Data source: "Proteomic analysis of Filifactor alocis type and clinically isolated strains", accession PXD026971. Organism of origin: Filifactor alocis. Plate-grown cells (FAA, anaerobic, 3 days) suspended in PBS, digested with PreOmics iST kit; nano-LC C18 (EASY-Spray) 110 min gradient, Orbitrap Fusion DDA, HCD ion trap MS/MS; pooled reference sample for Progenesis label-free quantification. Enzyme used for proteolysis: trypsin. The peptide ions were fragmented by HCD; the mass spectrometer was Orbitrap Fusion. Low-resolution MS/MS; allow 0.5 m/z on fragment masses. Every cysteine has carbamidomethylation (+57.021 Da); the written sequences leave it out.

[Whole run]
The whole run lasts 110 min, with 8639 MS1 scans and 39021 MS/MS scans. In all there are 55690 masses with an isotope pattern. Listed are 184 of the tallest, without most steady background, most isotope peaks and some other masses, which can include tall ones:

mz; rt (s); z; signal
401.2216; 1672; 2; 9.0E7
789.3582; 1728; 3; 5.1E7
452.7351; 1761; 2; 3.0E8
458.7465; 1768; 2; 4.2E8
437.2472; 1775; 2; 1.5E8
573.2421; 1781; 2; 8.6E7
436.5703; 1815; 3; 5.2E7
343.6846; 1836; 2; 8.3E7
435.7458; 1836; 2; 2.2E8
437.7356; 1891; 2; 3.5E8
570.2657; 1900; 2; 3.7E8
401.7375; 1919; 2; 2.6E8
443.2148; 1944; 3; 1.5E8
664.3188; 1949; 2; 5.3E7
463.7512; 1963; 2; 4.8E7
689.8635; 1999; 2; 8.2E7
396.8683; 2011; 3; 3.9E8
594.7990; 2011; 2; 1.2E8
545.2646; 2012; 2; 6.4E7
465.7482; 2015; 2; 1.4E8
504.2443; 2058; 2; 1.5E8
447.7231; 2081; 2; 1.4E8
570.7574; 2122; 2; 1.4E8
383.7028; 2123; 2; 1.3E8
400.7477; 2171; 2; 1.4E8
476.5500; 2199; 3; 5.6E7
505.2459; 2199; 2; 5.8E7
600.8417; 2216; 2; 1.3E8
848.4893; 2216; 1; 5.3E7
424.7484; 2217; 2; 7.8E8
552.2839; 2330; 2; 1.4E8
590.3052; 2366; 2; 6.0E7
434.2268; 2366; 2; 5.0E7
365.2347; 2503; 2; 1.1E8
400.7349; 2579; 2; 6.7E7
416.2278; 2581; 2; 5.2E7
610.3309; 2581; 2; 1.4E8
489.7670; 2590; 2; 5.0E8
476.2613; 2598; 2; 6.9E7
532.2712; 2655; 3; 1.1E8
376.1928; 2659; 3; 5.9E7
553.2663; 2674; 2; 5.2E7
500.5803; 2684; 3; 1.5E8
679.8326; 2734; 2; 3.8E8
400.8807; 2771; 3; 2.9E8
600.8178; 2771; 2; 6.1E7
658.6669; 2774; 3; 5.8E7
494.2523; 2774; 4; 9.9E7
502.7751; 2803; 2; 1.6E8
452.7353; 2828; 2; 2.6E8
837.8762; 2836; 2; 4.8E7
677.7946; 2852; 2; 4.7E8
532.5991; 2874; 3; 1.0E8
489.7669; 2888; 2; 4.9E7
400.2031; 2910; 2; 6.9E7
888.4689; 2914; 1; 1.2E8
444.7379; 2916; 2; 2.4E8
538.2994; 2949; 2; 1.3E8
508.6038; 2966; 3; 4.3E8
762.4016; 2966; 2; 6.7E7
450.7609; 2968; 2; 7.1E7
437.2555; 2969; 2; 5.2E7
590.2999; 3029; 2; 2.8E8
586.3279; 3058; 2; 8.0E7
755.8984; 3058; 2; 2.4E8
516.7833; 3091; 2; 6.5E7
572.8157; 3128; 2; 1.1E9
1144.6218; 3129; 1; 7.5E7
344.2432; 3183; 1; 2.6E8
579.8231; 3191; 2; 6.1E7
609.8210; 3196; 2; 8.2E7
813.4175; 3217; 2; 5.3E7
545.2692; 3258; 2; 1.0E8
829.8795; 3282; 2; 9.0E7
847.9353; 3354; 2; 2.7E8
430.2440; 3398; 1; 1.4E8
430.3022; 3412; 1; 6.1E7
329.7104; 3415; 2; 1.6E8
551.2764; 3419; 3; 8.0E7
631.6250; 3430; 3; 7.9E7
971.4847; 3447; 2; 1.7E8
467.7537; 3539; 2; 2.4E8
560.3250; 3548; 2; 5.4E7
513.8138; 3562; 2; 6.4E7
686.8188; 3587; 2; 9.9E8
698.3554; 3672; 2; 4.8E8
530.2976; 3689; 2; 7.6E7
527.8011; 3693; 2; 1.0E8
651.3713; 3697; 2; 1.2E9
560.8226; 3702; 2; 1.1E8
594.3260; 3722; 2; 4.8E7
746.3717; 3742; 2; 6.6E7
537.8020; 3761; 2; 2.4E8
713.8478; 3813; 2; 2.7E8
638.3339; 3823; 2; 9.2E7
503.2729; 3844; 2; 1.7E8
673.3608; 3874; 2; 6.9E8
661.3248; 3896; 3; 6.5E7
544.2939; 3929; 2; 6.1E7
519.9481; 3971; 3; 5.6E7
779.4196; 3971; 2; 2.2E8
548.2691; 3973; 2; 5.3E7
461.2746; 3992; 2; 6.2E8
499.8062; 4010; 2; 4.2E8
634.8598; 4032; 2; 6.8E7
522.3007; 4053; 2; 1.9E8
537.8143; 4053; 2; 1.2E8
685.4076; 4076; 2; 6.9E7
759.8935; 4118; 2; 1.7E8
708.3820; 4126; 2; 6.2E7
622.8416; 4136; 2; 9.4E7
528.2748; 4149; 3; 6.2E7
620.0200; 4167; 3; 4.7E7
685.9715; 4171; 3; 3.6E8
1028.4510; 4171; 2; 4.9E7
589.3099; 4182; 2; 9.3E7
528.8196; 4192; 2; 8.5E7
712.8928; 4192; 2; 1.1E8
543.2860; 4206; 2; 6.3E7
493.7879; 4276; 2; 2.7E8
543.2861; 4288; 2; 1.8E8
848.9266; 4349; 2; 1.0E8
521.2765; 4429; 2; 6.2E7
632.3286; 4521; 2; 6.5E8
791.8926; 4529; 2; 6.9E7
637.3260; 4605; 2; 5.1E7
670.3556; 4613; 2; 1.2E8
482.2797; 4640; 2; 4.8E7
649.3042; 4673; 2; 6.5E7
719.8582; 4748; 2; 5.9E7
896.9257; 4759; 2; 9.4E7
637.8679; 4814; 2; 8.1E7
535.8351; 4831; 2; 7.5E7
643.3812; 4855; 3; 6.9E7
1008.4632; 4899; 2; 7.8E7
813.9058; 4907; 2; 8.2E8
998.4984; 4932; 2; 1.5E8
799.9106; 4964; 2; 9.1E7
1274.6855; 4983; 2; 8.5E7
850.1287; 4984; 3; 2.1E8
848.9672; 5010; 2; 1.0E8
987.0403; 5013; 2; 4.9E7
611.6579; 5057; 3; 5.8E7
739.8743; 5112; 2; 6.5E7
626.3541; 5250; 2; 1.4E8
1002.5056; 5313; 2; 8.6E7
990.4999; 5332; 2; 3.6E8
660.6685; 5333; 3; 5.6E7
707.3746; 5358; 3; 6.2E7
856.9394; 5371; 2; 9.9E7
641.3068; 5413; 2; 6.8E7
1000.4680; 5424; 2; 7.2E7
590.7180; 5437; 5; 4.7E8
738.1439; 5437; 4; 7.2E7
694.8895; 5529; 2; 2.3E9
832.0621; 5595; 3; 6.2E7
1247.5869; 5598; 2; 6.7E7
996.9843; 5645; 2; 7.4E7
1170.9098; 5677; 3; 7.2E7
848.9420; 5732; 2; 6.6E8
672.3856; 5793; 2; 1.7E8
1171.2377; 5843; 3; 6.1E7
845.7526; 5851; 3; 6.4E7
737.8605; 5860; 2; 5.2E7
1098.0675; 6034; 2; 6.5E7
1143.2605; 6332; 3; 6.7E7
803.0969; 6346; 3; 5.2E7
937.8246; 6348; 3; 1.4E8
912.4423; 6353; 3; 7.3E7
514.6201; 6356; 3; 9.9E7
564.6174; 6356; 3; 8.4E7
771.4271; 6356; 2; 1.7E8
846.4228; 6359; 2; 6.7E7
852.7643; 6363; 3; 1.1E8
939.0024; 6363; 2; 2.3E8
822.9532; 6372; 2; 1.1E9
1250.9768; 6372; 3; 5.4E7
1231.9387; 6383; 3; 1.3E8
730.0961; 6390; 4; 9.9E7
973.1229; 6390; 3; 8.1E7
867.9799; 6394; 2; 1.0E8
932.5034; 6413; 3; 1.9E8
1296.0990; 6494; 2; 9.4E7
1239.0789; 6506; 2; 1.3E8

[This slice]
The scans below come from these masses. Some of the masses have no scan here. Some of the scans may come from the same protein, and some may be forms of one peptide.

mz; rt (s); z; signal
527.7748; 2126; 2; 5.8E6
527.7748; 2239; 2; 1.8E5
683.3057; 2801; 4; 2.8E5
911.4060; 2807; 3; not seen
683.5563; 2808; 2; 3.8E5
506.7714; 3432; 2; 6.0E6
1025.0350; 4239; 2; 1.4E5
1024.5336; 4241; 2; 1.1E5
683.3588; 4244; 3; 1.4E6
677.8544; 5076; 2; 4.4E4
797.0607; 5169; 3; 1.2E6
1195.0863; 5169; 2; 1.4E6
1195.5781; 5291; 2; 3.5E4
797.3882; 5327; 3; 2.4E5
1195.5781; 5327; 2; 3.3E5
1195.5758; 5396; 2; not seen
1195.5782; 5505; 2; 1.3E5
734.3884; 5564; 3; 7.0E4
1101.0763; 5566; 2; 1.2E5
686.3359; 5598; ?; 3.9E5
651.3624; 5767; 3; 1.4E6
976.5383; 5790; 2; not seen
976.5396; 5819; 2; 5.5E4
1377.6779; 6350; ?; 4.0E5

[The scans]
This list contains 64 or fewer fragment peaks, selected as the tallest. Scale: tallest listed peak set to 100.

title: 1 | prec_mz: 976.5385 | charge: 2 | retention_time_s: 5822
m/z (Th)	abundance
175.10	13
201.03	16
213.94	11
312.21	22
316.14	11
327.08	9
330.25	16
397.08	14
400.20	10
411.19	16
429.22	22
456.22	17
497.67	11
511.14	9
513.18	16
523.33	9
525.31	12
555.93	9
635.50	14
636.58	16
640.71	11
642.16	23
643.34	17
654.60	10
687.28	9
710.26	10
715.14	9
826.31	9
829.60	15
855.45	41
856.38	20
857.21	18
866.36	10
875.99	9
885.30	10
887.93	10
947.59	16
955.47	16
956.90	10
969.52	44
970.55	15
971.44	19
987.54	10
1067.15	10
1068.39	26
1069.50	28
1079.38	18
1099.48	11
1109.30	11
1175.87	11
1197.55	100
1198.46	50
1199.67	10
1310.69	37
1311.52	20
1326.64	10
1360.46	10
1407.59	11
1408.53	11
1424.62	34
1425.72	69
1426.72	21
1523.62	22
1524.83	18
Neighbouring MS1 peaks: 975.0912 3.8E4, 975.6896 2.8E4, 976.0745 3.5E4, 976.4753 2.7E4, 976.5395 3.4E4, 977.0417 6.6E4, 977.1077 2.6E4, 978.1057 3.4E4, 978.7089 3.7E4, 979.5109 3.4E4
Peptide call: IDTVVNIEVNPDILIER
Probability: 99%
Annotation: 175.10 is y1 +R, 855.45 is y7, 969.52 is y8 +N, 1068.39 is y9 +V, 1197.55 is y10 +E, 1310.69 is y11 +I, 1424.62 is y12 +N, 1523.62 is y13 +V, 330.25 is b3 +IDT, 429.22 is b4 +V, 642.16 is b6 +VN, 400.20 is y3-NH3, 513.18 is y4-NH3, 1407.59 is y12-NH3, 312.21 is b3-H2O, 411.19 is b4-H2O, 866.36 is b8-H2O, 1079.38 is b10-H2O, 201.03 is a2, 856.38 is y7 13C, 970.55 is y8 13C, 1198.46 is y10 13C, 1311.52 is y11 13C, 1408.53 is y12-NH3 13C

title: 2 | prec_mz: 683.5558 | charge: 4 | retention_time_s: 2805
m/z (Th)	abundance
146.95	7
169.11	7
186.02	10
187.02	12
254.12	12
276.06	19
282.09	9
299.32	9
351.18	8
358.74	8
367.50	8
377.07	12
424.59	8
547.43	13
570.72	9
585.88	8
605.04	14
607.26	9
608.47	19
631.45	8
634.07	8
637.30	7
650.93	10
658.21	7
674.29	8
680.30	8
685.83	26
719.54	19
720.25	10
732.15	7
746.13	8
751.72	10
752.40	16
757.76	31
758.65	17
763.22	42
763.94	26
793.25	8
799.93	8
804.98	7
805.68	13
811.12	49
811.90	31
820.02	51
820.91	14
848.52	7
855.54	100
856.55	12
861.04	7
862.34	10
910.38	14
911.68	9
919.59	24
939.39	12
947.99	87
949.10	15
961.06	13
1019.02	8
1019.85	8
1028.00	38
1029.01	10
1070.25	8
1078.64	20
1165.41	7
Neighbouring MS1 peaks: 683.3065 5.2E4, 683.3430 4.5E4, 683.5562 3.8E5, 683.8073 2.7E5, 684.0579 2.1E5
Peptide call: EGICDTCGQALYQRDDDKEETVK at M+1
Probability: 99%
Annotation: 146.95 is y1 +K, 367.50 is y6²⁺, 848.52 is y7 +D, 763.22 is y12²⁺, 820.02 is y13²⁺ +L, 855.54 is y14²⁺ +A, 570.72 is y14³⁺, 919.59 is y15²⁺ +Q, 947.99 is y16²⁺ +G, 1028.00 is y17²⁺ +C, 685.83 is y17³⁺, 719.54 is y18³⁺ +T, 757.76 is y19³⁺ +D, 187.02 is b2 +EG, 1019.02 is y17-H2O²⁺, 169.11 is b2-H2O, 282.09 is b3-H2O, 658.21 is b6-H2O, 811.12 is y20³⁺ or y13-H2O²⁺, 1078.64 is y9 or y18²⁺

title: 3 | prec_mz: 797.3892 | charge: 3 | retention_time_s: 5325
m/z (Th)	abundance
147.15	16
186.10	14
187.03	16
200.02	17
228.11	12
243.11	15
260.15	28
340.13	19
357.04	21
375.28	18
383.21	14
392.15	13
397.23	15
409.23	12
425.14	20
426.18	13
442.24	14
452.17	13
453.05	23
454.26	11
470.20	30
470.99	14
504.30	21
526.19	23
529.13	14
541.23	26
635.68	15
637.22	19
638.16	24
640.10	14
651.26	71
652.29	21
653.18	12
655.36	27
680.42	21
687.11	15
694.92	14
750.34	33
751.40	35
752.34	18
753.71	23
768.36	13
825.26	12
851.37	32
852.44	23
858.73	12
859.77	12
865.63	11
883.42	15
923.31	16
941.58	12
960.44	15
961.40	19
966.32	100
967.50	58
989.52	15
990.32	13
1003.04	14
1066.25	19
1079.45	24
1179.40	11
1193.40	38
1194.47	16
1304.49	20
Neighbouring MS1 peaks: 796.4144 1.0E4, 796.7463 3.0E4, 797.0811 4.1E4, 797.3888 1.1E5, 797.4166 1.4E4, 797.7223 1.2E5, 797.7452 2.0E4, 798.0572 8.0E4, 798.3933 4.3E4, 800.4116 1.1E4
Peptide call: QNNIANIN[Deamidated]GEQNIDTVFEDIK
Probability: 85%
Annotation: 147.15 is y1 +K, 260.15 is y2 +I, 375.28 is y3 +D, 504.30 is y4 +E, 651.26 is y5 +F, 750.34 is y6 +V, 851.37 is y7 +T, 966.32 is y8 +D, 1079.45 is y9 +I, 1193.40 is y10 +N, 961.40 is y17²⁺, 357.04 is b3 +QNN, 470.20 is b4 +I, 541.23 is b5 +A, 655.36 is b6 +N, 768.36 is b7 +I, 883.42 is b8 +N[Deamidated], 452.17 is b4-H2O, 637.22 is b6-H2O, 751.40 is b7-NH3, 526.19 is b10-H2O²⁺, 243.11 is b2 or y2-NH3, 1066.25 is b19²⁺ or y19-NH3²⁺, 652.29 is y5 13C, 752.34 is b7-NH3 13C, 967.50 is y8 13C, 1194.47 is y10 13C

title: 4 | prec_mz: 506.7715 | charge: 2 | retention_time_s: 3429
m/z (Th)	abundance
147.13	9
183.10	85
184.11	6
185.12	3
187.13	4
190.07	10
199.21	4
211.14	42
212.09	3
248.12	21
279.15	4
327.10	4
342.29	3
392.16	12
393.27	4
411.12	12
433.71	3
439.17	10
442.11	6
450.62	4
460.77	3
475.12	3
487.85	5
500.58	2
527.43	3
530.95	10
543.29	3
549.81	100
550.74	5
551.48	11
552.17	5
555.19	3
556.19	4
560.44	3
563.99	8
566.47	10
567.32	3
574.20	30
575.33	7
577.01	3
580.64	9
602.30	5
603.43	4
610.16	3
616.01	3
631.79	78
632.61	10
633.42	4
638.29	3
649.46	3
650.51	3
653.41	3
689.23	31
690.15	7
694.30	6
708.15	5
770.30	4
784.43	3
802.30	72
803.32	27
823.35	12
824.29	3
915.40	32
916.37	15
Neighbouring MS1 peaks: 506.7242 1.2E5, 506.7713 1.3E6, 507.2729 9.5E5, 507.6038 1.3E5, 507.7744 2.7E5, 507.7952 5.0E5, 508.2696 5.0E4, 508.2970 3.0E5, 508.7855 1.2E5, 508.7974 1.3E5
Peptide call: PLIDYYTK
Probability: 99%
Annotation: 147.13 is y1 +K, 248.12 is y2 +T, 411.12 is y3 +Y, 574.20 is y4 +Y, 689.23 is y5 +D, 802.30 is y6 +I, 915.40 is y7 +L, 211.14 is b2 +PL, 439.17 is b4 +ID, 602.30 is b5 +Y, 556.19 is y4-H2O, 183.10 is a2, 575.33 is y4 13C, 690.15 is y5 13C, 803.32 is y6 13C, 916.37 is y7 13C

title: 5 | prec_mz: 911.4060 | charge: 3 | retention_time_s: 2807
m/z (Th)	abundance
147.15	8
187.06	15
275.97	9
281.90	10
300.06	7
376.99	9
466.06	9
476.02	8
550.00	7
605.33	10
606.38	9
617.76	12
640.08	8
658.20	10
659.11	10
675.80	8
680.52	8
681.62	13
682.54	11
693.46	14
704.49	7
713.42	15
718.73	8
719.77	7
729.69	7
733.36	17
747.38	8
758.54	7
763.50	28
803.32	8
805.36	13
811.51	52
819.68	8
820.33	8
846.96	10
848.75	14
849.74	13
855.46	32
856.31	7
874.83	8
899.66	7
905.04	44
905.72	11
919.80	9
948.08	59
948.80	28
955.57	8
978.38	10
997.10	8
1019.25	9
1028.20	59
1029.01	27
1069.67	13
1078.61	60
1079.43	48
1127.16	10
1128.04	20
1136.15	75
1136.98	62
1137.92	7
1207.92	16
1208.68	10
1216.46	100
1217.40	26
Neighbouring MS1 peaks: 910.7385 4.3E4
Peptide call: EGICDTCGQALYQRDDDKEETVK at M+2
Probability: 99%
Annotation: 147.15 is y1 +K, 605.33 is y5, 733.36 is y6 +K, 617.76 is y10²⁺, 763.50 is y12²⁺ +YQ, 820.33 is y13²⁺ +L, 855.46 is y14²⁺ +A, 919.80 is y15²⁺ +Q, 948.08 is y16²⁺ +G, 1028.20 is y17²⁺ +C, 1136.15 is y19²⁺ +DT, 1216.46 is y20²⁺ +C, 187.06 is b2 +EG, 300.06 is b3 +I, 1128.04 is b19²⁺, 1019.25 is y17-H2O²⁺, 1069.67 is y18-H2O²⁺, 1127.16 is y19-H2O²⁺, 658.20 is b6-H2O, 675.80 is b12-H2O²⁺, 1078.61 is y9 or y18²⁺, 905.04 is precursor-H2O³⁺

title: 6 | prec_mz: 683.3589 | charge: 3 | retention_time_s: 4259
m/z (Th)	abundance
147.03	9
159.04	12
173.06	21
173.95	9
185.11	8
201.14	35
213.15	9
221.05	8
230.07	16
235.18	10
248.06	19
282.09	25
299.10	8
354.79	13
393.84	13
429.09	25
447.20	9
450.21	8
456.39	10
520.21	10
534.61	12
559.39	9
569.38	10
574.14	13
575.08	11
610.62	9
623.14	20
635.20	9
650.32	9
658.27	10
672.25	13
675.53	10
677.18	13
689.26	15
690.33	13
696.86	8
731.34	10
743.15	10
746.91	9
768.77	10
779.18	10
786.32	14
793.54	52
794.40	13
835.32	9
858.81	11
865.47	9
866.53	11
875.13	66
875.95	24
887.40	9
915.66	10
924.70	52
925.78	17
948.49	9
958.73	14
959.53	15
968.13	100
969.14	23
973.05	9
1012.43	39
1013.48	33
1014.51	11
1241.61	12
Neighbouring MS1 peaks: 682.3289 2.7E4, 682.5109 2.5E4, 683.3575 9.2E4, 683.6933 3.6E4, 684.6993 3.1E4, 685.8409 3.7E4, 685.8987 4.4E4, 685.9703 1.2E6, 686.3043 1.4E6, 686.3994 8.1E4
Relative to scan 4, this peptide measures about 1035.53 Da heavier. Shared peaks include that scan's y1, y2, y4 and y5.
Peptide call: ISVYTDQTKPLIDYYTK
Probability: 99%
Annotation: 147.03 is y1 +K, 248.06 is y2 +T, 574.14 is y4 +YY, 689.26 is y5 +D, 1012.43 is y8 +PLI, 1241.61 is y10 +TK, 743.15 is y12²⁺ +DQ, 793.54 is y13²⁺ +T, 875.13 is y14²⁺ +Y, 924.70 is y15²⁺ +V, 968.13 is y16²⁺ +S, 201.14 is b2 +IS, 230.07 is y2-H2O, 282.09 is b3-H2O, 173.06 is a2, 915.66 is y7 or y15-H2O²⁺

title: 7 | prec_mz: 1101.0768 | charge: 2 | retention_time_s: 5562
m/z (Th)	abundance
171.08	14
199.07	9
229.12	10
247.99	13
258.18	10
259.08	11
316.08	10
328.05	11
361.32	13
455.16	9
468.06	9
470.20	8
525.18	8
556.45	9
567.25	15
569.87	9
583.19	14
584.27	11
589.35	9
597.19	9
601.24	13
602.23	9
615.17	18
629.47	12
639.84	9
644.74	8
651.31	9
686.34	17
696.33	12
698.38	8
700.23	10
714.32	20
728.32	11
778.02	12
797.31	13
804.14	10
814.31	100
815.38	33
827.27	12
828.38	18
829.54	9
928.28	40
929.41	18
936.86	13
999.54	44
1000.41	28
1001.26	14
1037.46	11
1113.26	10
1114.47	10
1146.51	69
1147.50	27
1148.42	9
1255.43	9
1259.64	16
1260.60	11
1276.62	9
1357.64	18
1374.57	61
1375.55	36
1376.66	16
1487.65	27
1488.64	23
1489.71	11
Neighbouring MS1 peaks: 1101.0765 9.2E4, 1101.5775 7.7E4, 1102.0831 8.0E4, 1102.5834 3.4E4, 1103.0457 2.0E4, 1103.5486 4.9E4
Peptide call: VVEEGSLIDIFANPQNNITK
Probability: 99%
Annotation: 247.99 is y2 +TK, 361.32 is y3 +I, 589.35 is y5 +NN, 814.31 is y7 +PQ, 928.28 is y8 +N, 999.54 is y9 +A, 1146.51 is y10 +F, 1259.64 is y11 +I, 1374.57 is y12 +D, 1487.65 is y13 +I, 199.07 is b2 +VV, 328.05 is b3 +E, 601.24 is b6 +EGS, 714.32 is b7 +L, 827.27 is b8 +I, 700.23 is y6-NH3, 797.31 is y7-NH3, 1357.64 is y12-NH3, 583.19 is b6-H2O, 696.33 is b7-H2O, 1037.46 is b10-H2O, 171.08 is a2, 686.34 is a7, 815.38 is y7 13C, 929.41 is y8 13C, 1000.41 is y9 13C, 1147.50 is y10 13C, 1260.60 is y11 13C, 1375.55 is y12 13C, 1488.64 is y13 13C

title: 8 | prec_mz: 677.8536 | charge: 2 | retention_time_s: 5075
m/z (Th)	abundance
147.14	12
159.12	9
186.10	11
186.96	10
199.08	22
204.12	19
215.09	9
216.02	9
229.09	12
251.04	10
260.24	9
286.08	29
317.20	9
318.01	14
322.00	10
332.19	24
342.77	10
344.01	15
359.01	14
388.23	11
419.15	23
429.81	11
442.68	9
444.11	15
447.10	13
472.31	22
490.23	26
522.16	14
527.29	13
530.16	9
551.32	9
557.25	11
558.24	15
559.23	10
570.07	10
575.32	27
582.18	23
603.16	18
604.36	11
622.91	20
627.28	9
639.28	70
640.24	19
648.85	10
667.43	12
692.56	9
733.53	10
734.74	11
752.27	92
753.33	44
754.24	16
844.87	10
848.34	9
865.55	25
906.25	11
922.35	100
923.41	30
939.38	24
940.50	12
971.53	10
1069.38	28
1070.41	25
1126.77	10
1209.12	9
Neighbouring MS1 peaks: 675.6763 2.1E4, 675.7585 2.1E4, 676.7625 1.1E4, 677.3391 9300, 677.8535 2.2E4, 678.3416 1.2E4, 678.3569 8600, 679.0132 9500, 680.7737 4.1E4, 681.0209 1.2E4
Peptide call: GDIFGIIGYSGAGK
Probability: 99%
Annotation: 147.14 is y1 +K, 204.12 is y2 +G, 332.19 is y4 +GA, 419.15 is y5 +S, 582.18 is y6 +Y, 639.28 is y7 +G, 752.27 is y8 +I, 865.55 is y9 +I, 922.35 is y10 +G, 1069.38 is y11 +F, 286.08 is b3 +GDI, 490.23 is b5 +FG, 603.16 is b6 +I, 186.10 is y2-H2O, 848.34 is y9-NH3, 472.31 is b5-H2O, 575.32 is a6, 640.24 is y7 13C, 753.33 is y8 13C, 923.41 is y10 13C

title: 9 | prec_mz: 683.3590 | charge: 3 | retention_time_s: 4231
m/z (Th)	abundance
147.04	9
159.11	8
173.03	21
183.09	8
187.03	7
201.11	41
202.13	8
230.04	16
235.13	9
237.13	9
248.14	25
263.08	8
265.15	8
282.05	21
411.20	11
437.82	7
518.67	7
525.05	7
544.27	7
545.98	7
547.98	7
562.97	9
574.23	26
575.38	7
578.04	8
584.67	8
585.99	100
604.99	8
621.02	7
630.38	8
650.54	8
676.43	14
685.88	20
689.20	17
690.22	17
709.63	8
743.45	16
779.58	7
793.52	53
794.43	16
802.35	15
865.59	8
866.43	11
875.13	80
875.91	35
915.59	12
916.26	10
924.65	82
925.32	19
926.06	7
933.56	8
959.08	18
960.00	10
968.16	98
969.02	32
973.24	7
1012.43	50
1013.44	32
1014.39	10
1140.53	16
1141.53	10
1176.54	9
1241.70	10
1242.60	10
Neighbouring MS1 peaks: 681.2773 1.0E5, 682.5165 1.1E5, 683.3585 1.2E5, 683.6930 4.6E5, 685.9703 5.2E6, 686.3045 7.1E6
The same precursor as scan 6 and at about the same time. Recurring here: that scan's y4, y5, y8, y10, y13²⁺, y14²⁺, y15²⁺ and y16²⁺.
Peptide call: ISVYTDQTKPLIDYYTK
Probability: 99%
Annotation: 147.04 is y1 +K, 248.14 is y2 +T, 411.20 is y3 +Y, 574.23 is y4 +Y, 689.20 is y5 +D, 802.35 is y6 +I, 1012.43 is y8 +PL, 1140.53 is y9 +K, 1241.70 is y10 +T, 793.52 is y13²⁺ +TDQ, 875.13 is y14²⁺ +Y, 924.65 is y15²⁺ +V, 968.16 is y16²⁺ +S, 201.11 is b2 +IS, 518.67 is b9²⁺, 230.04 is y2-H2O, 676.43 is y11-H2O²⁺, 959.08 is y16-H2O²⁺, 183.09 is b2-H2O, 282.05 is b3-H2O, 173.03 is a2, 915.59 is y15-H2O²⁺ or y7, 575.38 is y4 13C, 1013.44 is y8 13C, 1141.53 is y9 13C

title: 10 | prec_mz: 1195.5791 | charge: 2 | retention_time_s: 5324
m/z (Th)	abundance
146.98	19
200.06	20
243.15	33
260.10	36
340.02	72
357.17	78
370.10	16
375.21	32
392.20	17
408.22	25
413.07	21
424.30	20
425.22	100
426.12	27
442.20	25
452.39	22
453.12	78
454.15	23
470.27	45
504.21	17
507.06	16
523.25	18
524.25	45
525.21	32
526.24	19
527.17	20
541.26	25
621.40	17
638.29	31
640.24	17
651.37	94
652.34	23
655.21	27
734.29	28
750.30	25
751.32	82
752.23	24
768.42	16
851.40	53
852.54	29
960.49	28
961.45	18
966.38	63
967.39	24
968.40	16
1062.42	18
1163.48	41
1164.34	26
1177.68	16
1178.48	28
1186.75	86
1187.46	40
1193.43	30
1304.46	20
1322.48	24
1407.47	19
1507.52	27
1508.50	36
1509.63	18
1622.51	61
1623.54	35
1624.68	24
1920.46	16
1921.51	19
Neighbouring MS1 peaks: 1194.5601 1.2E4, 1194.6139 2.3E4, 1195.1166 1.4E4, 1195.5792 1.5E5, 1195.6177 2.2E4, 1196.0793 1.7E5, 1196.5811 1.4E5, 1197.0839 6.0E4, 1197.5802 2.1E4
The same neutral mass as scan 3, at another charge and at about the same time. Recurring here: scan 3's y1, y2, y3, y4, y5, y7, y8 and y10.
Peptide call: QNNIANIN[Deamidated]GEQNIDTVFEDIK
Probability: 70%
Other candidates: QNNIANINGEQ[Deamidated]NIDTVFEDIK (10%); QNNIANINGEQN[Deamidated]IDTVFEDIK (10%)
Annotation for the first candidate: 146.98 is y1 +K, 260.10 is y2 +I, 375.21 is y3 +D, 504.21 is y4 +E, 651.37 is y5 +F, 851.40 is y7 +TV, 966.38 is y8 +D, 1193.43 is y10 +NI, 1507.52 is y13 +GEQ, 1622.51 is y14 +N[Deamidated], 243.15 is b2 +QN, 357.17 is b3 +N, 470.27 is b4 +I, 541.26 is b5 +A, 655.21 is b6 +N, 768.42 is b7 +I, 1062.42 is y9-NH3, 340.02 is b3-NH3, 452.39 is b4-H2O, 453.12 is b4-NH3, 523.25 is b5-H2O, 524.25 is b5-NH3, 638.29 is b6-NH3, 751.32 is b7-NH3, 442.20 is a4, 750.30 is y6 or b7-H2O, 1186.75 is precursor-H2O²⁺, 1187.46 is precursor-NH3²⁺, 454.15 is b4-NH3 13C, 652.34 is y5 13C, 752.23 is b7-NH3 13C, 852.54 is y7 13C, 967.39 is y8 13C, 1623.54 is y14 13C

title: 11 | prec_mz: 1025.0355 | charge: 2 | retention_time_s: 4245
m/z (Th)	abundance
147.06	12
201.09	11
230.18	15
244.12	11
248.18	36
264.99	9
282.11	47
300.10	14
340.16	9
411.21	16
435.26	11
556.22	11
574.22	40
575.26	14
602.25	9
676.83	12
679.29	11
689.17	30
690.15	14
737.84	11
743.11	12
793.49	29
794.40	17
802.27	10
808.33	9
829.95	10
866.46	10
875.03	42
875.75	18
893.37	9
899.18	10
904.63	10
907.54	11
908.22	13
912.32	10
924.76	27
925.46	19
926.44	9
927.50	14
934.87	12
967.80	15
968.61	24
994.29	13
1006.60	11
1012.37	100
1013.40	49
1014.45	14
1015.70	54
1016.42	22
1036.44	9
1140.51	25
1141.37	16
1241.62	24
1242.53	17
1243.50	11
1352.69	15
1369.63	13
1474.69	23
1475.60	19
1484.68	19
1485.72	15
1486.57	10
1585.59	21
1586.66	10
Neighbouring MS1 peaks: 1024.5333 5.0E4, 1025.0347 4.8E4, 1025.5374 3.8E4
Peptide call: ISVYTDQTKPLIDYYTK at M+1
Probability: 99%
Annotation: 147.06 is y1 +K, 248.18 is y2 +T, 411.21 is y3 +Y, 574.22 is y4 +Y, 689.17 is y5 +D, 802.27 is y6 +I, 1012.37 is y8 +PL, 1140.51 is y9 +K, 1241.62 is y10 +T, 1369.63 is y11 +Q, 1484.68 is y12 +D, 743.11 is y12²⁺, 1585.59 is y13 +T, 793.49 is y13²⁺, 875.03 is y14²⁺ +Y, 201.09 is b2 +IS, 300.10 is b3 +V, 679.29 is b6 +YTD, 908.22 is b8 +QT, 1036.44 is b9 +K, 1474.69 is b13, 556.22 is y4-H2O, 1352.69 is y11-NH3, 282.11 is b3-H2O, 435.26 is a4, 1015.70 is precursor-H2O²⁺, 575.26 is y4 13C, 690.15 is y5 13C, 1013.40 is y8 13C, 1141.37 is y9 13C, 1242.53 is y10 13C, 1475.60 is b13 13C, 1485.72 is y12 13C, 1586.66 is y13 13C

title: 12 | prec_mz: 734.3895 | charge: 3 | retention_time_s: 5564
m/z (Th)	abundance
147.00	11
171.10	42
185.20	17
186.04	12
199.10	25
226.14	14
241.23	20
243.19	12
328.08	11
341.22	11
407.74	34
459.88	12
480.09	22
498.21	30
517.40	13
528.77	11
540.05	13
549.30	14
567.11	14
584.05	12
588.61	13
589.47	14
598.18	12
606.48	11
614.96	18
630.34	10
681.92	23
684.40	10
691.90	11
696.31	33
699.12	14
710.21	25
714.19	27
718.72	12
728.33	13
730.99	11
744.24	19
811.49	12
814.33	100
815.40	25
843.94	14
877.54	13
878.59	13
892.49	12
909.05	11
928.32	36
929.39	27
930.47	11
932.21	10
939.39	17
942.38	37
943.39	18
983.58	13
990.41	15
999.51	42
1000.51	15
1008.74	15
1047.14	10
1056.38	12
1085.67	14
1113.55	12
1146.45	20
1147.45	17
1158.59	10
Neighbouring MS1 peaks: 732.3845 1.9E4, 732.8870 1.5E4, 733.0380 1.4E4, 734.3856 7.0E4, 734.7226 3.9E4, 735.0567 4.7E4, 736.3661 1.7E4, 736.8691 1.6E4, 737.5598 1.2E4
The same neutral mass as scan 7, in a different charge state and at about the same time. Recurring here: that scan's b2, b3, b7, y7, y8, y9 and y10.
Peptide call: VVEEGSLIDIFANPQNNITK
Probability: 99%
Annotation: 147.00 is y1 +K, 814.33 is y7, 407.74 is y7²⁺, 928.32 is y8 +N, 999.51 is y9 +A, 1146.45 is y10 +F, 630.34 is y11²⁺ +I, 744.24 is y13²⁺ +ID, 199.10 is b2 +VV, 328.08 is b3 +E, 714.19 is b7, 942.38 is b9 +ID, 696.31 is b7-H2O, 171.10 is a2, 728.33 is precursor-H2O³⁺, 815.40 is y7 13C, 929.39 is y8 13C, 943.39 is b9 13C, 1000.51 is y9 13C, 1147.45 is y10 13C

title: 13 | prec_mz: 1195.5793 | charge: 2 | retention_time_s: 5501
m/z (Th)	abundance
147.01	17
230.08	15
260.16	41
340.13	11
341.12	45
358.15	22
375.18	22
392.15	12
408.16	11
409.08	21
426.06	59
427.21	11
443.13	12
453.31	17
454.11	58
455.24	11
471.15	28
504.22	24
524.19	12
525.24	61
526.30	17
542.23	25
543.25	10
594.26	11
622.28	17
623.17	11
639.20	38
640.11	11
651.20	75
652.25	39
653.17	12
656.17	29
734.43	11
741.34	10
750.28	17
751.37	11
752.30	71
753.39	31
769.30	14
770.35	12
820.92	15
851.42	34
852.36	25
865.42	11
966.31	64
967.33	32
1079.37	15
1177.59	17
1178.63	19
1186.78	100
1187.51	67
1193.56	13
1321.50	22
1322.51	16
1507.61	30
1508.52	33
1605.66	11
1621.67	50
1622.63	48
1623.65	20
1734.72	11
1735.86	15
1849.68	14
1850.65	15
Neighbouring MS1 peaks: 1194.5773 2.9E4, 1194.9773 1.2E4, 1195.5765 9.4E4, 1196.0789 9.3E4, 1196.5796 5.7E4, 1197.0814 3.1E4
Same neutral mass as scan 3, at another charge, but 3 min later. A modification may sit on another residue here, which would move the fragments between the two sites. Shared peaks include scan 3's y3, y4, y5, y6, y7, y8, y9 and y10.
Peptide call: QN[Deamidated]NIANINGEQNIDTVFEDIK
Probability: 65%
Other candidates: QNN[Deamidated]IANINGEQNIDTVFEDIK (30%)
Annotation for the first candidate: 147.01 is y1 +K, 260.16 is y2 +I, 375.18 is y3 +D, 504.22 is y4 +E, 651.20 is y5 +F, 750.28 is y6 +V, 851.42 is y7 +T, 966.31 is y8 +D, 1079.37 is y9 +I, 1193.56 is y10 +N, 1321.50 is y11 +Q, 1507.61 is y13 +GE, 1621.67 is y14 +N, 1734.72 is y15 +I, 471.15 is b4, 542.23 is b5 +A, 656.17 is b6 +N, 769.30 is b7 +I, 340.13 is b3-H2O, 341.12 is b3-NH3, 454.11 is b4-NH3, 524.19 is b5-H2O, 525.24 is b5-NH3, 639.20 is b6-NH3, 752.30 is b7-NH3, 865.42 is b8-H2O, 443.13 is a4, 741.34 is a7, 358.15 is b3 or y3-NH3, 1186.78 is precursor-H2O²⁺, 1187.51 is precursor-NH3²⁺, 455.24 is b4-NH3 13C, 526.30 is b5-NH3 13C, 543.25 is b5 13C, 640.11 is b6-NH3 13C, 652.25 is y5 13C, 753.39 is b7-NH3 13C, 967.33 is y8 13C, 1322.51 is y11 13C, 1508.52 is y13 13C, 1622.63 is y14 13C

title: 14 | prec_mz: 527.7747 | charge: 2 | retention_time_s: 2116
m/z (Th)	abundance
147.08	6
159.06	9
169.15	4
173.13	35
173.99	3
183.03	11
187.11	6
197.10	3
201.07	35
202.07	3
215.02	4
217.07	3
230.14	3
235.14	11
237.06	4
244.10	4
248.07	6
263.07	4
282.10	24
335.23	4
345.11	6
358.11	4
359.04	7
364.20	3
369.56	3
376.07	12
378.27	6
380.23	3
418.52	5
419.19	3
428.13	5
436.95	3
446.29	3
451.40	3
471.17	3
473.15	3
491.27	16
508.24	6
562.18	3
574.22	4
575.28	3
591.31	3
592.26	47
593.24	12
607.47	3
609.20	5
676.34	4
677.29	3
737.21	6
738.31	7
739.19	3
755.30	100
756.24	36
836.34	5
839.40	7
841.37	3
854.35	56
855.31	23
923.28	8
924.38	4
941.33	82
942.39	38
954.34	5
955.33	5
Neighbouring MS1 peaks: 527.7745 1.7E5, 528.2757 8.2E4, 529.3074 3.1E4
Relative to scan 6, this peptide measures about 993.52 Da lighter. The peaks in common include that scan's b2, y1 and y2. Moved by the same mass, divided by the ion's charge: that scan's y16²⁺ to 471.17 (y8²⁺ here).
Peptide call: ISVYTDQTK
Probability: 99%
Annotation: 147.08 is y1 +K, 248.07 is y2 +T, 376.07 is y3 +Q, 491.27 is y4 +D, 592.26 is y5 +T, 755.30 is y6 +Y, 854.35 is y7 +V, 941.33 is y8 +S, 471.17 is y8²⁺, 201.07 is b2 +IS, 230.14 is y2-H2O, 358.11 is y3-H2O, 473.15 is y4-H2O, 574.22 is y5-H2O, 737.21 is y6-H2O, 738.31 is y6-NH3, 836.34 is y7-H2O, 183.03 is b2-H2O, 282.10 is b3-H2O, 173.13 is a2, 593.24 is y5 13C, 739.19 is y6-NH3 13C, 756.24 is y6 13C, 855.31 is y7 13C, 942.39 is y8 13C

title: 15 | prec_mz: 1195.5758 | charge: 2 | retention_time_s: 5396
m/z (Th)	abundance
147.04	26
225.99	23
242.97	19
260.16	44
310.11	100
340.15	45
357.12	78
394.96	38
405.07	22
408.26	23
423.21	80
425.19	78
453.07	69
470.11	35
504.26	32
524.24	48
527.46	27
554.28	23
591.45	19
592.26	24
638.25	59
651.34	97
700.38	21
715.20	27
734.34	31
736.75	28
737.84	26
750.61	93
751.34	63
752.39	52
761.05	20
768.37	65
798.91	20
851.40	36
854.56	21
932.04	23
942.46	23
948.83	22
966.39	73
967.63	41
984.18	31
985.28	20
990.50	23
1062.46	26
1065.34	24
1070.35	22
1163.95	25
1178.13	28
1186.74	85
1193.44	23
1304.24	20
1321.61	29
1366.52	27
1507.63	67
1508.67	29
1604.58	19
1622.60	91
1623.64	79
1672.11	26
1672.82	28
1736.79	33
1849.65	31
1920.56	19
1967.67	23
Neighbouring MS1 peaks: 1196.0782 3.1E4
Same neutral mass as scan 3, in a different charge state. The peaks in common include that scan's b7, y1, y2, y4, y5, y7, y8 and y10.
Peptide call: QNNIANIN[Deamidated]GEQNIDTVFEDIK
Probability: 85%
Annotation: 147.04 is y1 +K, 260.16 is y2 +I, 504.26 is y4 +ED, 651.34 is y5 +F, 851.40 is y7 +TV, 966.39 is y8 +D, 1193.44 is y10 +NI, 1321.61 is y11 +Q, 1507.63 is y13 +GE, 1622.60 is y14 +N[Deamidated], 1849.65 is y16 +NI, 242.97 is b2 +QN, 357.12 is b3 +N, 470.11 is b4 +I, 768.37 is b7 +ANI, 1062.46 is y9-NH3, 225.99 is b2-NH3, 340.15 is b3-NH3, 524.24 is b5-NH3, 638.25 is b6-NH3, 751.34 is b7-NH3, 1186.74 is precursor-H2O²⁺, 1508.67 is y13 13C, 1623.64 is y14 13C

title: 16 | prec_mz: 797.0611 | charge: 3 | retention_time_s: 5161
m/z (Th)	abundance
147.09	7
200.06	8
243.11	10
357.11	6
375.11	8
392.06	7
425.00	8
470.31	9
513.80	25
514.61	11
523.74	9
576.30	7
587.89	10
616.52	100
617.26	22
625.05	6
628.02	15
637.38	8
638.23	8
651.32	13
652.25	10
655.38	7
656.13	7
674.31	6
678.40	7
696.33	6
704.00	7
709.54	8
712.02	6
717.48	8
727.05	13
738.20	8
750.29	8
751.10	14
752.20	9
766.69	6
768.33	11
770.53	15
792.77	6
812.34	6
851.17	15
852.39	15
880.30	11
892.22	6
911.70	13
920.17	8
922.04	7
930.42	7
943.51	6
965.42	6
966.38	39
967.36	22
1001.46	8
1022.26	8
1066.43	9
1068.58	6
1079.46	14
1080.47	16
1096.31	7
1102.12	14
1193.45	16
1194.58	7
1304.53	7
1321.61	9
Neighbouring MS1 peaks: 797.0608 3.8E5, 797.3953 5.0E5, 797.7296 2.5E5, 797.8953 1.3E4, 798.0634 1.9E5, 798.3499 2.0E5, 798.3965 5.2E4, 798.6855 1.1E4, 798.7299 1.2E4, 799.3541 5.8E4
Compared with scan 15, the neutral mass is about 0.98 Da lighter. Recurring here: scan 15's b7, y1, y5, y8, y10 and y11.
Peptide call: QNNIANINGEQNIDTVFEDIK
Probability: 99%
Annotation: 147.09 is y1 +K, 375.11 is y3 +DI, 651.32 is y5 +FE, 966.38 is y8 +DTV, 1079.46 is y9 +I, 1193.45 is y10 +N, 1321.61 is y11 +Q, 655.38 is b6, 768.33 is b7 +I, 1068.58 is b10 +NGE, 943.51 is b17²⁺, 1304.53 is y11-NH3, 638.23 is b6-NH3, 243.11 is b2 or y2-NH3, 470.31 is b4 or b9²⁺, 967.36 is y8 13C, 1194.58 is y10 13C

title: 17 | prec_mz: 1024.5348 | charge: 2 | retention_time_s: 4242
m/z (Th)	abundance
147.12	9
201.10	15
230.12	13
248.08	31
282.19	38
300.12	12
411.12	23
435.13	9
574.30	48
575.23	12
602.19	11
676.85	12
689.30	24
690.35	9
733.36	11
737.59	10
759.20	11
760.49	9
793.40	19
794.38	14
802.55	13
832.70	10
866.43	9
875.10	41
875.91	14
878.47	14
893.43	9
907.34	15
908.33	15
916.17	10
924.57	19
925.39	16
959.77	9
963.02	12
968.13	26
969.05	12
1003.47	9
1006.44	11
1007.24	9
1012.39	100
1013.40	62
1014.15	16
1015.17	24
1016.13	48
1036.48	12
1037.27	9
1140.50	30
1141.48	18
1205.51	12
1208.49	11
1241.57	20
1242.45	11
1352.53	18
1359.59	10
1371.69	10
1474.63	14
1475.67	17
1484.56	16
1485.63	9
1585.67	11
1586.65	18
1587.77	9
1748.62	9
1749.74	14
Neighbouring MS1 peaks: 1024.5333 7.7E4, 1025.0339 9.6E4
The same neutral mass as scan 9, in a different charge state and at about the same time. The peaks in common include that scan's y5, y8, y9, y10, y13²⁺, y14²⁺, y15²⁺ and y16²⁺.
Peptide call: ISVYTDQTKPLIDYYTK
Probability: 99%
Annotation: 147.12 is y1 +K, 248.08 is y2 +T, 411.12 is y3 +Y, 574.30 is y4 +Y, 689.30 is y5 +D, 1012.39 is y8 +PLI, 1140.50 is y9 +K, 1241.57 is y10 +T, 1484.56 is y12 +DQ, 1585.67 is y13 +T, 793.40 is y13²⁺, 875.10 is y14²⁺ +Y, 924.57 is y15²⁺ +V, 968.13 is y16²⁺ +S, 201.10 is b2 +IS, 300.12 is b3 +V, 1036.48 is b9, 1359.59 is b12 +PLI, 1474.63 is b13 +D, 230.12 is y2-H2O, 282.19 is b3-H2O, 435.13 is a4, 575.23 is y4 13C, 690.35 is y5 13C, 1013.40 is y8 13C, 1141.48 is y9 13C, 1242.45 is y10 13C, 1485.63 is y12 13C

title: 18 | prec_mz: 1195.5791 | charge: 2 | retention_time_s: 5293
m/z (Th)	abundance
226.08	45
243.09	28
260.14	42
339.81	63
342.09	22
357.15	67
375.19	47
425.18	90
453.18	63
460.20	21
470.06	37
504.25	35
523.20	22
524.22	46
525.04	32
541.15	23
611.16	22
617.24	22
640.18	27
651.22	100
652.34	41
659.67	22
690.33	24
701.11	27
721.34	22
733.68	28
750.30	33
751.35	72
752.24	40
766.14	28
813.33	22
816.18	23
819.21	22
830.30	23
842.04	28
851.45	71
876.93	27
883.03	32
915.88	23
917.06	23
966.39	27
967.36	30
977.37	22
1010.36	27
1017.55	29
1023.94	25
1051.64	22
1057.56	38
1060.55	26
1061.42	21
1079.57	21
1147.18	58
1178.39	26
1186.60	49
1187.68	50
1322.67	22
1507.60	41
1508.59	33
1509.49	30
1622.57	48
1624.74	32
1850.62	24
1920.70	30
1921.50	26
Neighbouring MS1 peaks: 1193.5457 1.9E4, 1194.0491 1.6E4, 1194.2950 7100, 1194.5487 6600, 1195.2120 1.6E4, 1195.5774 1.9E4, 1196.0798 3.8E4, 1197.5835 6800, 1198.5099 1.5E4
Peptide call: QNNIANIN[Deamidated]GEQNIDTVFEDIK
Probability: 45%
Other candidates: QNNIANINGEQN[Deamidated]IDTVFEDIK (45%); QNNIANINGEQ[Deamidated]NIDTVFEDIK (10%)
Annotation for the first candidate: 260.14 is y2 +IK, 375.19 is y3 +D, 504.25 is y4 +E, 651.22 is y5 +F, 750.30 is y6 +V, 851.45 is y7 +T, 966.39 is y8 +D, 1079.57 is y9 +I, 1507.60 is y13, 1622.57 is y14 +N[Deamidated], 1920.70 is y17 +ANI, 1017.55 is y18²⁺ +I, 243.09 is b2 +QN, 357.15 is b3 +N, 470.06 is b4 +I, 541.15 is b5 +A, 226.08 is b2-NH3, 453.18 is b4-NH3, 523.20 is b5-H2O, 524.22 is b5-NH3, 751.35 is b7-NH3, 1186.60 is precursor-H2O²⁺, 652.34 is y5 13C, 752.24 is b7-NH3 13C, 1508.59 is y13 13C

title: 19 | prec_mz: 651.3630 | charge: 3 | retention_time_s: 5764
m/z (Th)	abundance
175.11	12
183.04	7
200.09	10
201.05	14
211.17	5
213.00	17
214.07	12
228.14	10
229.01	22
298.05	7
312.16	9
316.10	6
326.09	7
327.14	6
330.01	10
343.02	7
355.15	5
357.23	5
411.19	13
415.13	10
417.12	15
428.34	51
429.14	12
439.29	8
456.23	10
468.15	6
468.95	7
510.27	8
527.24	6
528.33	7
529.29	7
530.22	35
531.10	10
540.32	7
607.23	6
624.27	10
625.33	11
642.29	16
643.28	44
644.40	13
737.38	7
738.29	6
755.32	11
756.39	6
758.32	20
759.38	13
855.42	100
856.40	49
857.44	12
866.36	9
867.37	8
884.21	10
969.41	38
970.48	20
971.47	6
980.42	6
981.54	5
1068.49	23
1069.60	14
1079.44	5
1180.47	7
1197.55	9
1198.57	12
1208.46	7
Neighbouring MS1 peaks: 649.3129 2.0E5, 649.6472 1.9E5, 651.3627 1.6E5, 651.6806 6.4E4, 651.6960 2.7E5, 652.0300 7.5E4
Same neutral mass as scan 1, at another charge. Recurring here: scan 1's b3, b6, y1, y7, y8, y9 and y10.
Peptide call: IDTVVNIEVNPDILIER
Probability: 99%
Annotation: 175.11 is y1 +R, 417.12 is y3 +IE, 530.22 is y4 +L, 643.28 is y5 +I, 758.32 is y6 +D, 855.42 is y7 +P, 428.34 is y7²⁺, 969.41 is y8 +N, 1068.49 is y9 +V, 1197.55 is y10 +E, 229.01 is b2 +ID, 330.01 is b3 +T, 528.33 is b5 +VV, 642.29 is b6 +N, 755.32 is b7 +I, 625.33 is y5-H2O, 312.16 is b3-H2O, 411.19 is b4-H2O, 510.27 is b5-H2O, 624.27 is b6-H2O, 737.38 is b7-H2O, 866.36 is b8-H2O, 1079.44 is b10-H2O, 540.32 is b10-H2O²⁺, 201.05 is a2, 531.10 is y4 13C, 644.40 is y5 13C, 756.39 is b7 13C, 856.40 is y7 13C, 970.48 is y8 13C, 1069.60 is y9 13C

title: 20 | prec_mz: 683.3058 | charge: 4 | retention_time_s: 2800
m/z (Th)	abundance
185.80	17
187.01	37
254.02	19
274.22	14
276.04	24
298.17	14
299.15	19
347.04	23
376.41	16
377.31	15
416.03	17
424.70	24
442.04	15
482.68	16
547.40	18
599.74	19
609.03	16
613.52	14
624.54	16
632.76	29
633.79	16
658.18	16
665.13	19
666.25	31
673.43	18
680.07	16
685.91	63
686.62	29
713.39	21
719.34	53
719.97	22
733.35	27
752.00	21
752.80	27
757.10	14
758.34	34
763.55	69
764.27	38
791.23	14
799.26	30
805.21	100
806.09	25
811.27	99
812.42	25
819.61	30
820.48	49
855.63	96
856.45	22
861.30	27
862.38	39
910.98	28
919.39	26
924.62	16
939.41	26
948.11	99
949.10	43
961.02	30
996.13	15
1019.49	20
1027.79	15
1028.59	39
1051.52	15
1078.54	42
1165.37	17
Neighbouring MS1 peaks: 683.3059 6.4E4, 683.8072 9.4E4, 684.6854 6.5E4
Peptide call: EGICDTCGQALYQRDDDKEETVK
Probability: 99%
Annotation: 347.04 is y3 +TVK, 733.35 is y6 +KEE, 424.70 is y7²⁺ +D, 763.55 is y12²⁺, 819.61 is y13²⁺ +L, 855.63 is y14²⁺ +A, 919.39 is y15²⁺ +Q, 613.52 is y15³⁺, 948.11 is y16²⁺ +G, 1027.79 is y17²⁺ +C, 685.91 is y17³⁺, 719.34 is y18³⁺ +T, 811.27 is y20³⁺ +CD, 187.01 is b2 +EG, 862.38 is b22³⁺, 442.04 is b4-H2O, 658.18 is b6-H2O, 1078.54 is y9 or y18²⁺

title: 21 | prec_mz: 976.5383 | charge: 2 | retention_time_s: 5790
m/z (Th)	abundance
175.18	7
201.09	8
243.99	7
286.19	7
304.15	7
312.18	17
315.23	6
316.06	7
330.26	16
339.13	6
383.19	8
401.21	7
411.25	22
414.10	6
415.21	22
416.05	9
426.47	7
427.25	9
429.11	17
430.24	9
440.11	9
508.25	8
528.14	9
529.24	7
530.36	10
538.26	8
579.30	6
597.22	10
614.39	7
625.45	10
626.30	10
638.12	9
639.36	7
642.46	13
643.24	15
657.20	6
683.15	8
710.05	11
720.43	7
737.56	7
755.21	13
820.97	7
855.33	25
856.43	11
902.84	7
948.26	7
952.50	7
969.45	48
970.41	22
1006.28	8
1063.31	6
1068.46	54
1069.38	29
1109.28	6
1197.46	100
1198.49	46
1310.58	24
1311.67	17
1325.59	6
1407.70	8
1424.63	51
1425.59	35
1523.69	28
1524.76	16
Same precursor as scan 1. The peaks in common include scan 1's y1, y7, y8, y9, y10, y11, y12 and y13.
Peptide call: IDTVVNIEVNPDILIER
Probability: 99%
Annotation: 175.18 is y1 +R, 304.15 is y2 +E, 530.36 is y4 +LI, 643.24 is y5 +I, 855.33 is y7 +PD, 969.45 is y8 +N, 1068.46 is y9 +V, 1197.46 is y10 +E, 1310.58 is y11 +I, 1424.63 is y12 +N, 1523.69 is y13 +V, 429.11 is b4, 528.14 is b5 +V, 755.21 is b7 +NI, 952.50 is y8-NH3, 1407.70 is y12-NH3, 201.09 is a2, 401.21 is a4, 856.43 is y7 13C, 970.41 is y8 13C, 1069.38 is y9 13C, 1198.49 is y10 13C, 1311.67 is y11 13C, 1425.59 is y12 13C, 1524.76 is y13 13C

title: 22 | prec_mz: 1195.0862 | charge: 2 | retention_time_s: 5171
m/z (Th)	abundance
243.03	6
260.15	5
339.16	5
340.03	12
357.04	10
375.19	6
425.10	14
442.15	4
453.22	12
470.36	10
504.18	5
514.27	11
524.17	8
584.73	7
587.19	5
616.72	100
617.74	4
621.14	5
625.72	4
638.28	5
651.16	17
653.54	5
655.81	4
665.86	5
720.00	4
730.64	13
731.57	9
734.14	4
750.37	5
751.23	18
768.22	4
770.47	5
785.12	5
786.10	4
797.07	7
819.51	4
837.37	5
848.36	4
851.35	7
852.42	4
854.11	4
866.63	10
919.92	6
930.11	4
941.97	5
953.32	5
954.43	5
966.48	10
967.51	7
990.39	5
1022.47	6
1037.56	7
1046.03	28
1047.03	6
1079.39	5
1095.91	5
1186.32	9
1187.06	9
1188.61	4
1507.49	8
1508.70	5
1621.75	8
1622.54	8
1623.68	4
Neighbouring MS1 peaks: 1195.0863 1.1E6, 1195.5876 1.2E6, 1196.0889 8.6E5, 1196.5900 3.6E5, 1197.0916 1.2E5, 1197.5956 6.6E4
The same neutral mass as scan 16, in a different charge state and at about the same time. Recurring here: that scan's b7, y3, y5, y8 and y9.
Peptide call: QNNIANINGEQNIDTVFEDIK
Probability: 99%
Annotation: 260.15 is y2 +IK, 375.19 is y3 +D, 504.18 is y4 +E, 651.16 is y5 +F, 851.35 is y7 +TV, 966.48 is y8 +D, 1079.39 is y9 +I, 1621.75 is y14, 357.04 is b3 +QNN, 470.36 is b4 +I, 768.22 is b7 +ANI, 339.16 is b3-H2O, 340.03 is b3-NH3, 453.22 is b4-NH3, 524.17 is b5-NH3, 638.28 is b6-NH3, 751.23 is b7-NH3, 442.15 is a4, 1186.32 is precursor-H2O²⁺, 1187.06 is precursor-NH3²⁺, 852.42 is y7 13C, 967.51 is y8 13C

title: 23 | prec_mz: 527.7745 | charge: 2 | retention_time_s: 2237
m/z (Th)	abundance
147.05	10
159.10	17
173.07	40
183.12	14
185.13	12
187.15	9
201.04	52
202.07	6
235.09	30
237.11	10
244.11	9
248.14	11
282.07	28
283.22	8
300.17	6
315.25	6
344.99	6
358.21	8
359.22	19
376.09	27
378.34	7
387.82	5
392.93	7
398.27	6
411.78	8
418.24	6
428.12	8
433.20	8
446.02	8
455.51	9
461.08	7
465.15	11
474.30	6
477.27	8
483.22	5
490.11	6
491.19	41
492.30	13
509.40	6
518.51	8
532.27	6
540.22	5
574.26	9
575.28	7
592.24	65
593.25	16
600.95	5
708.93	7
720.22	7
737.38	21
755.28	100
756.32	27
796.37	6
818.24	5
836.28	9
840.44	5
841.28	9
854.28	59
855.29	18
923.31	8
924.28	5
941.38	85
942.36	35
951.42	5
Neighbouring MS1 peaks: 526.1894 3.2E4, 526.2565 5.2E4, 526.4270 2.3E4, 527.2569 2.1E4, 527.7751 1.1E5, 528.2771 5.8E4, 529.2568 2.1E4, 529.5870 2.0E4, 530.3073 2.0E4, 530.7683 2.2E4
Same precursor as scan 14, but 2 min later. Recurring here: scan 14's y1, y2, y3, y4, y5, y6, y7 and y8.
Peptide call: ISVYTDQTK
Probability: 99%
Annotation: 147.05 is y1 +K, 248.14 is y2 +T, 376.09 is y3 +Q, 491.19 is y4 +D, 592.24 is y5 +T, 755.28 is y6 +Y, 854.28 is y7 +V, 941.38 is y8 +S, 201.04 is b2 +IS, 300.17 is b3 +V, 358.21 is y3-H2O, 359.22 is y3-NH3, 574.26 is y5-H2O, 737.38 is y6-H2O, 183.12 is b2-H2O, 282.07 is b3-H2O, 173.07 is a2, 518.51 is precursor-H2O²⁺, 492.30 is y4 13C, 593.25 is y5 13C, 756.32 is y6 13C, 855.29 is y7 13C, 942.36 is y8 13C

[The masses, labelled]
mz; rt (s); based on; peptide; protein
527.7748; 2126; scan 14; ISVYTDQTK; adk
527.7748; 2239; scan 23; ISVYTDQTK; adk
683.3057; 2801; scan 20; EGICDTCGQALYQRDDDKEETVK; adk
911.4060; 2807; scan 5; EGICDTCGQALYQRDDDKEETVK at M+2; adk
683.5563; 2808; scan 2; EGICDTCGQALYQRDDDKEETVK at M+1; adk
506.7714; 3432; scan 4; PLIDYYTK; adk
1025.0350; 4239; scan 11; ISVYTDQTKPLIDYYTK at M+1; adk
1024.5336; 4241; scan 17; ISVYTDQTKPLIDYYTK; adk
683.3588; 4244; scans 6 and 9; ISVYTDQTKPLIDYYTK; adk
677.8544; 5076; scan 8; GDIFGIIGYSGAGK; ABC transporter, ATP-binding protein (D6GRY8)
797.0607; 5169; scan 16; QNNIANINGEQNIDTVFEDIK; adk
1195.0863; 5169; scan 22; QNNIANINGEQNIDTVFEDIK; adk
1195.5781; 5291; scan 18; QNNIANIN[Deamidated]GEQNIDTVFEDIK (site uncertain); adk
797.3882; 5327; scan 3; QNNIANIN[Deamidated]GEQNIDTVFEDIK; adk
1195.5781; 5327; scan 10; QNNIANIN[Deamidated]GEQNIDTVFEDIK (site uncertain); adk
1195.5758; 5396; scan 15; QNNIANIN[Deamidated]GEQNIDTVFEDIK; adk
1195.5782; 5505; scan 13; QN[Deamidated]NIANINGEQNIDTVFEDIK (site uncertain); adk
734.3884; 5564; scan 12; VVEEGSLIDIFANPQNNITK; ABC transporter, ATP-binding protein (D6GRY8)
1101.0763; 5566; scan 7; VVEEGSLIDIFANPQNNITK; ABC transporter, ATP-binding protein (D6GRY8)
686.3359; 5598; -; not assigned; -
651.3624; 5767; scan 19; IDTVVNIEVNPDILIER; adk
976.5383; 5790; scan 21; IDTVVNIEVNPDILIER; adk
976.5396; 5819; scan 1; IDTVVNIEVNPDILIER; adk
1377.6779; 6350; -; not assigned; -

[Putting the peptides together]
- Scans 1, 2, 3, 4, 5, 6, 9, 10, 11, 13, 14, 15, 16, 17, 18, 19, 20, 21, 22 and 23: 6 peptides of Adenylate kinase (adk, D6GQ51). These scans cover residues 107-123, 147-169 and 172-209 of its 216 residues.
- Scans 7, 8 and 12: 2 peptides of ABC transporter, ATP-binding protein (HMPREF0389_00344, D6GRY8). These scans cover residues 31-44 and 219-238 of its 336 residues.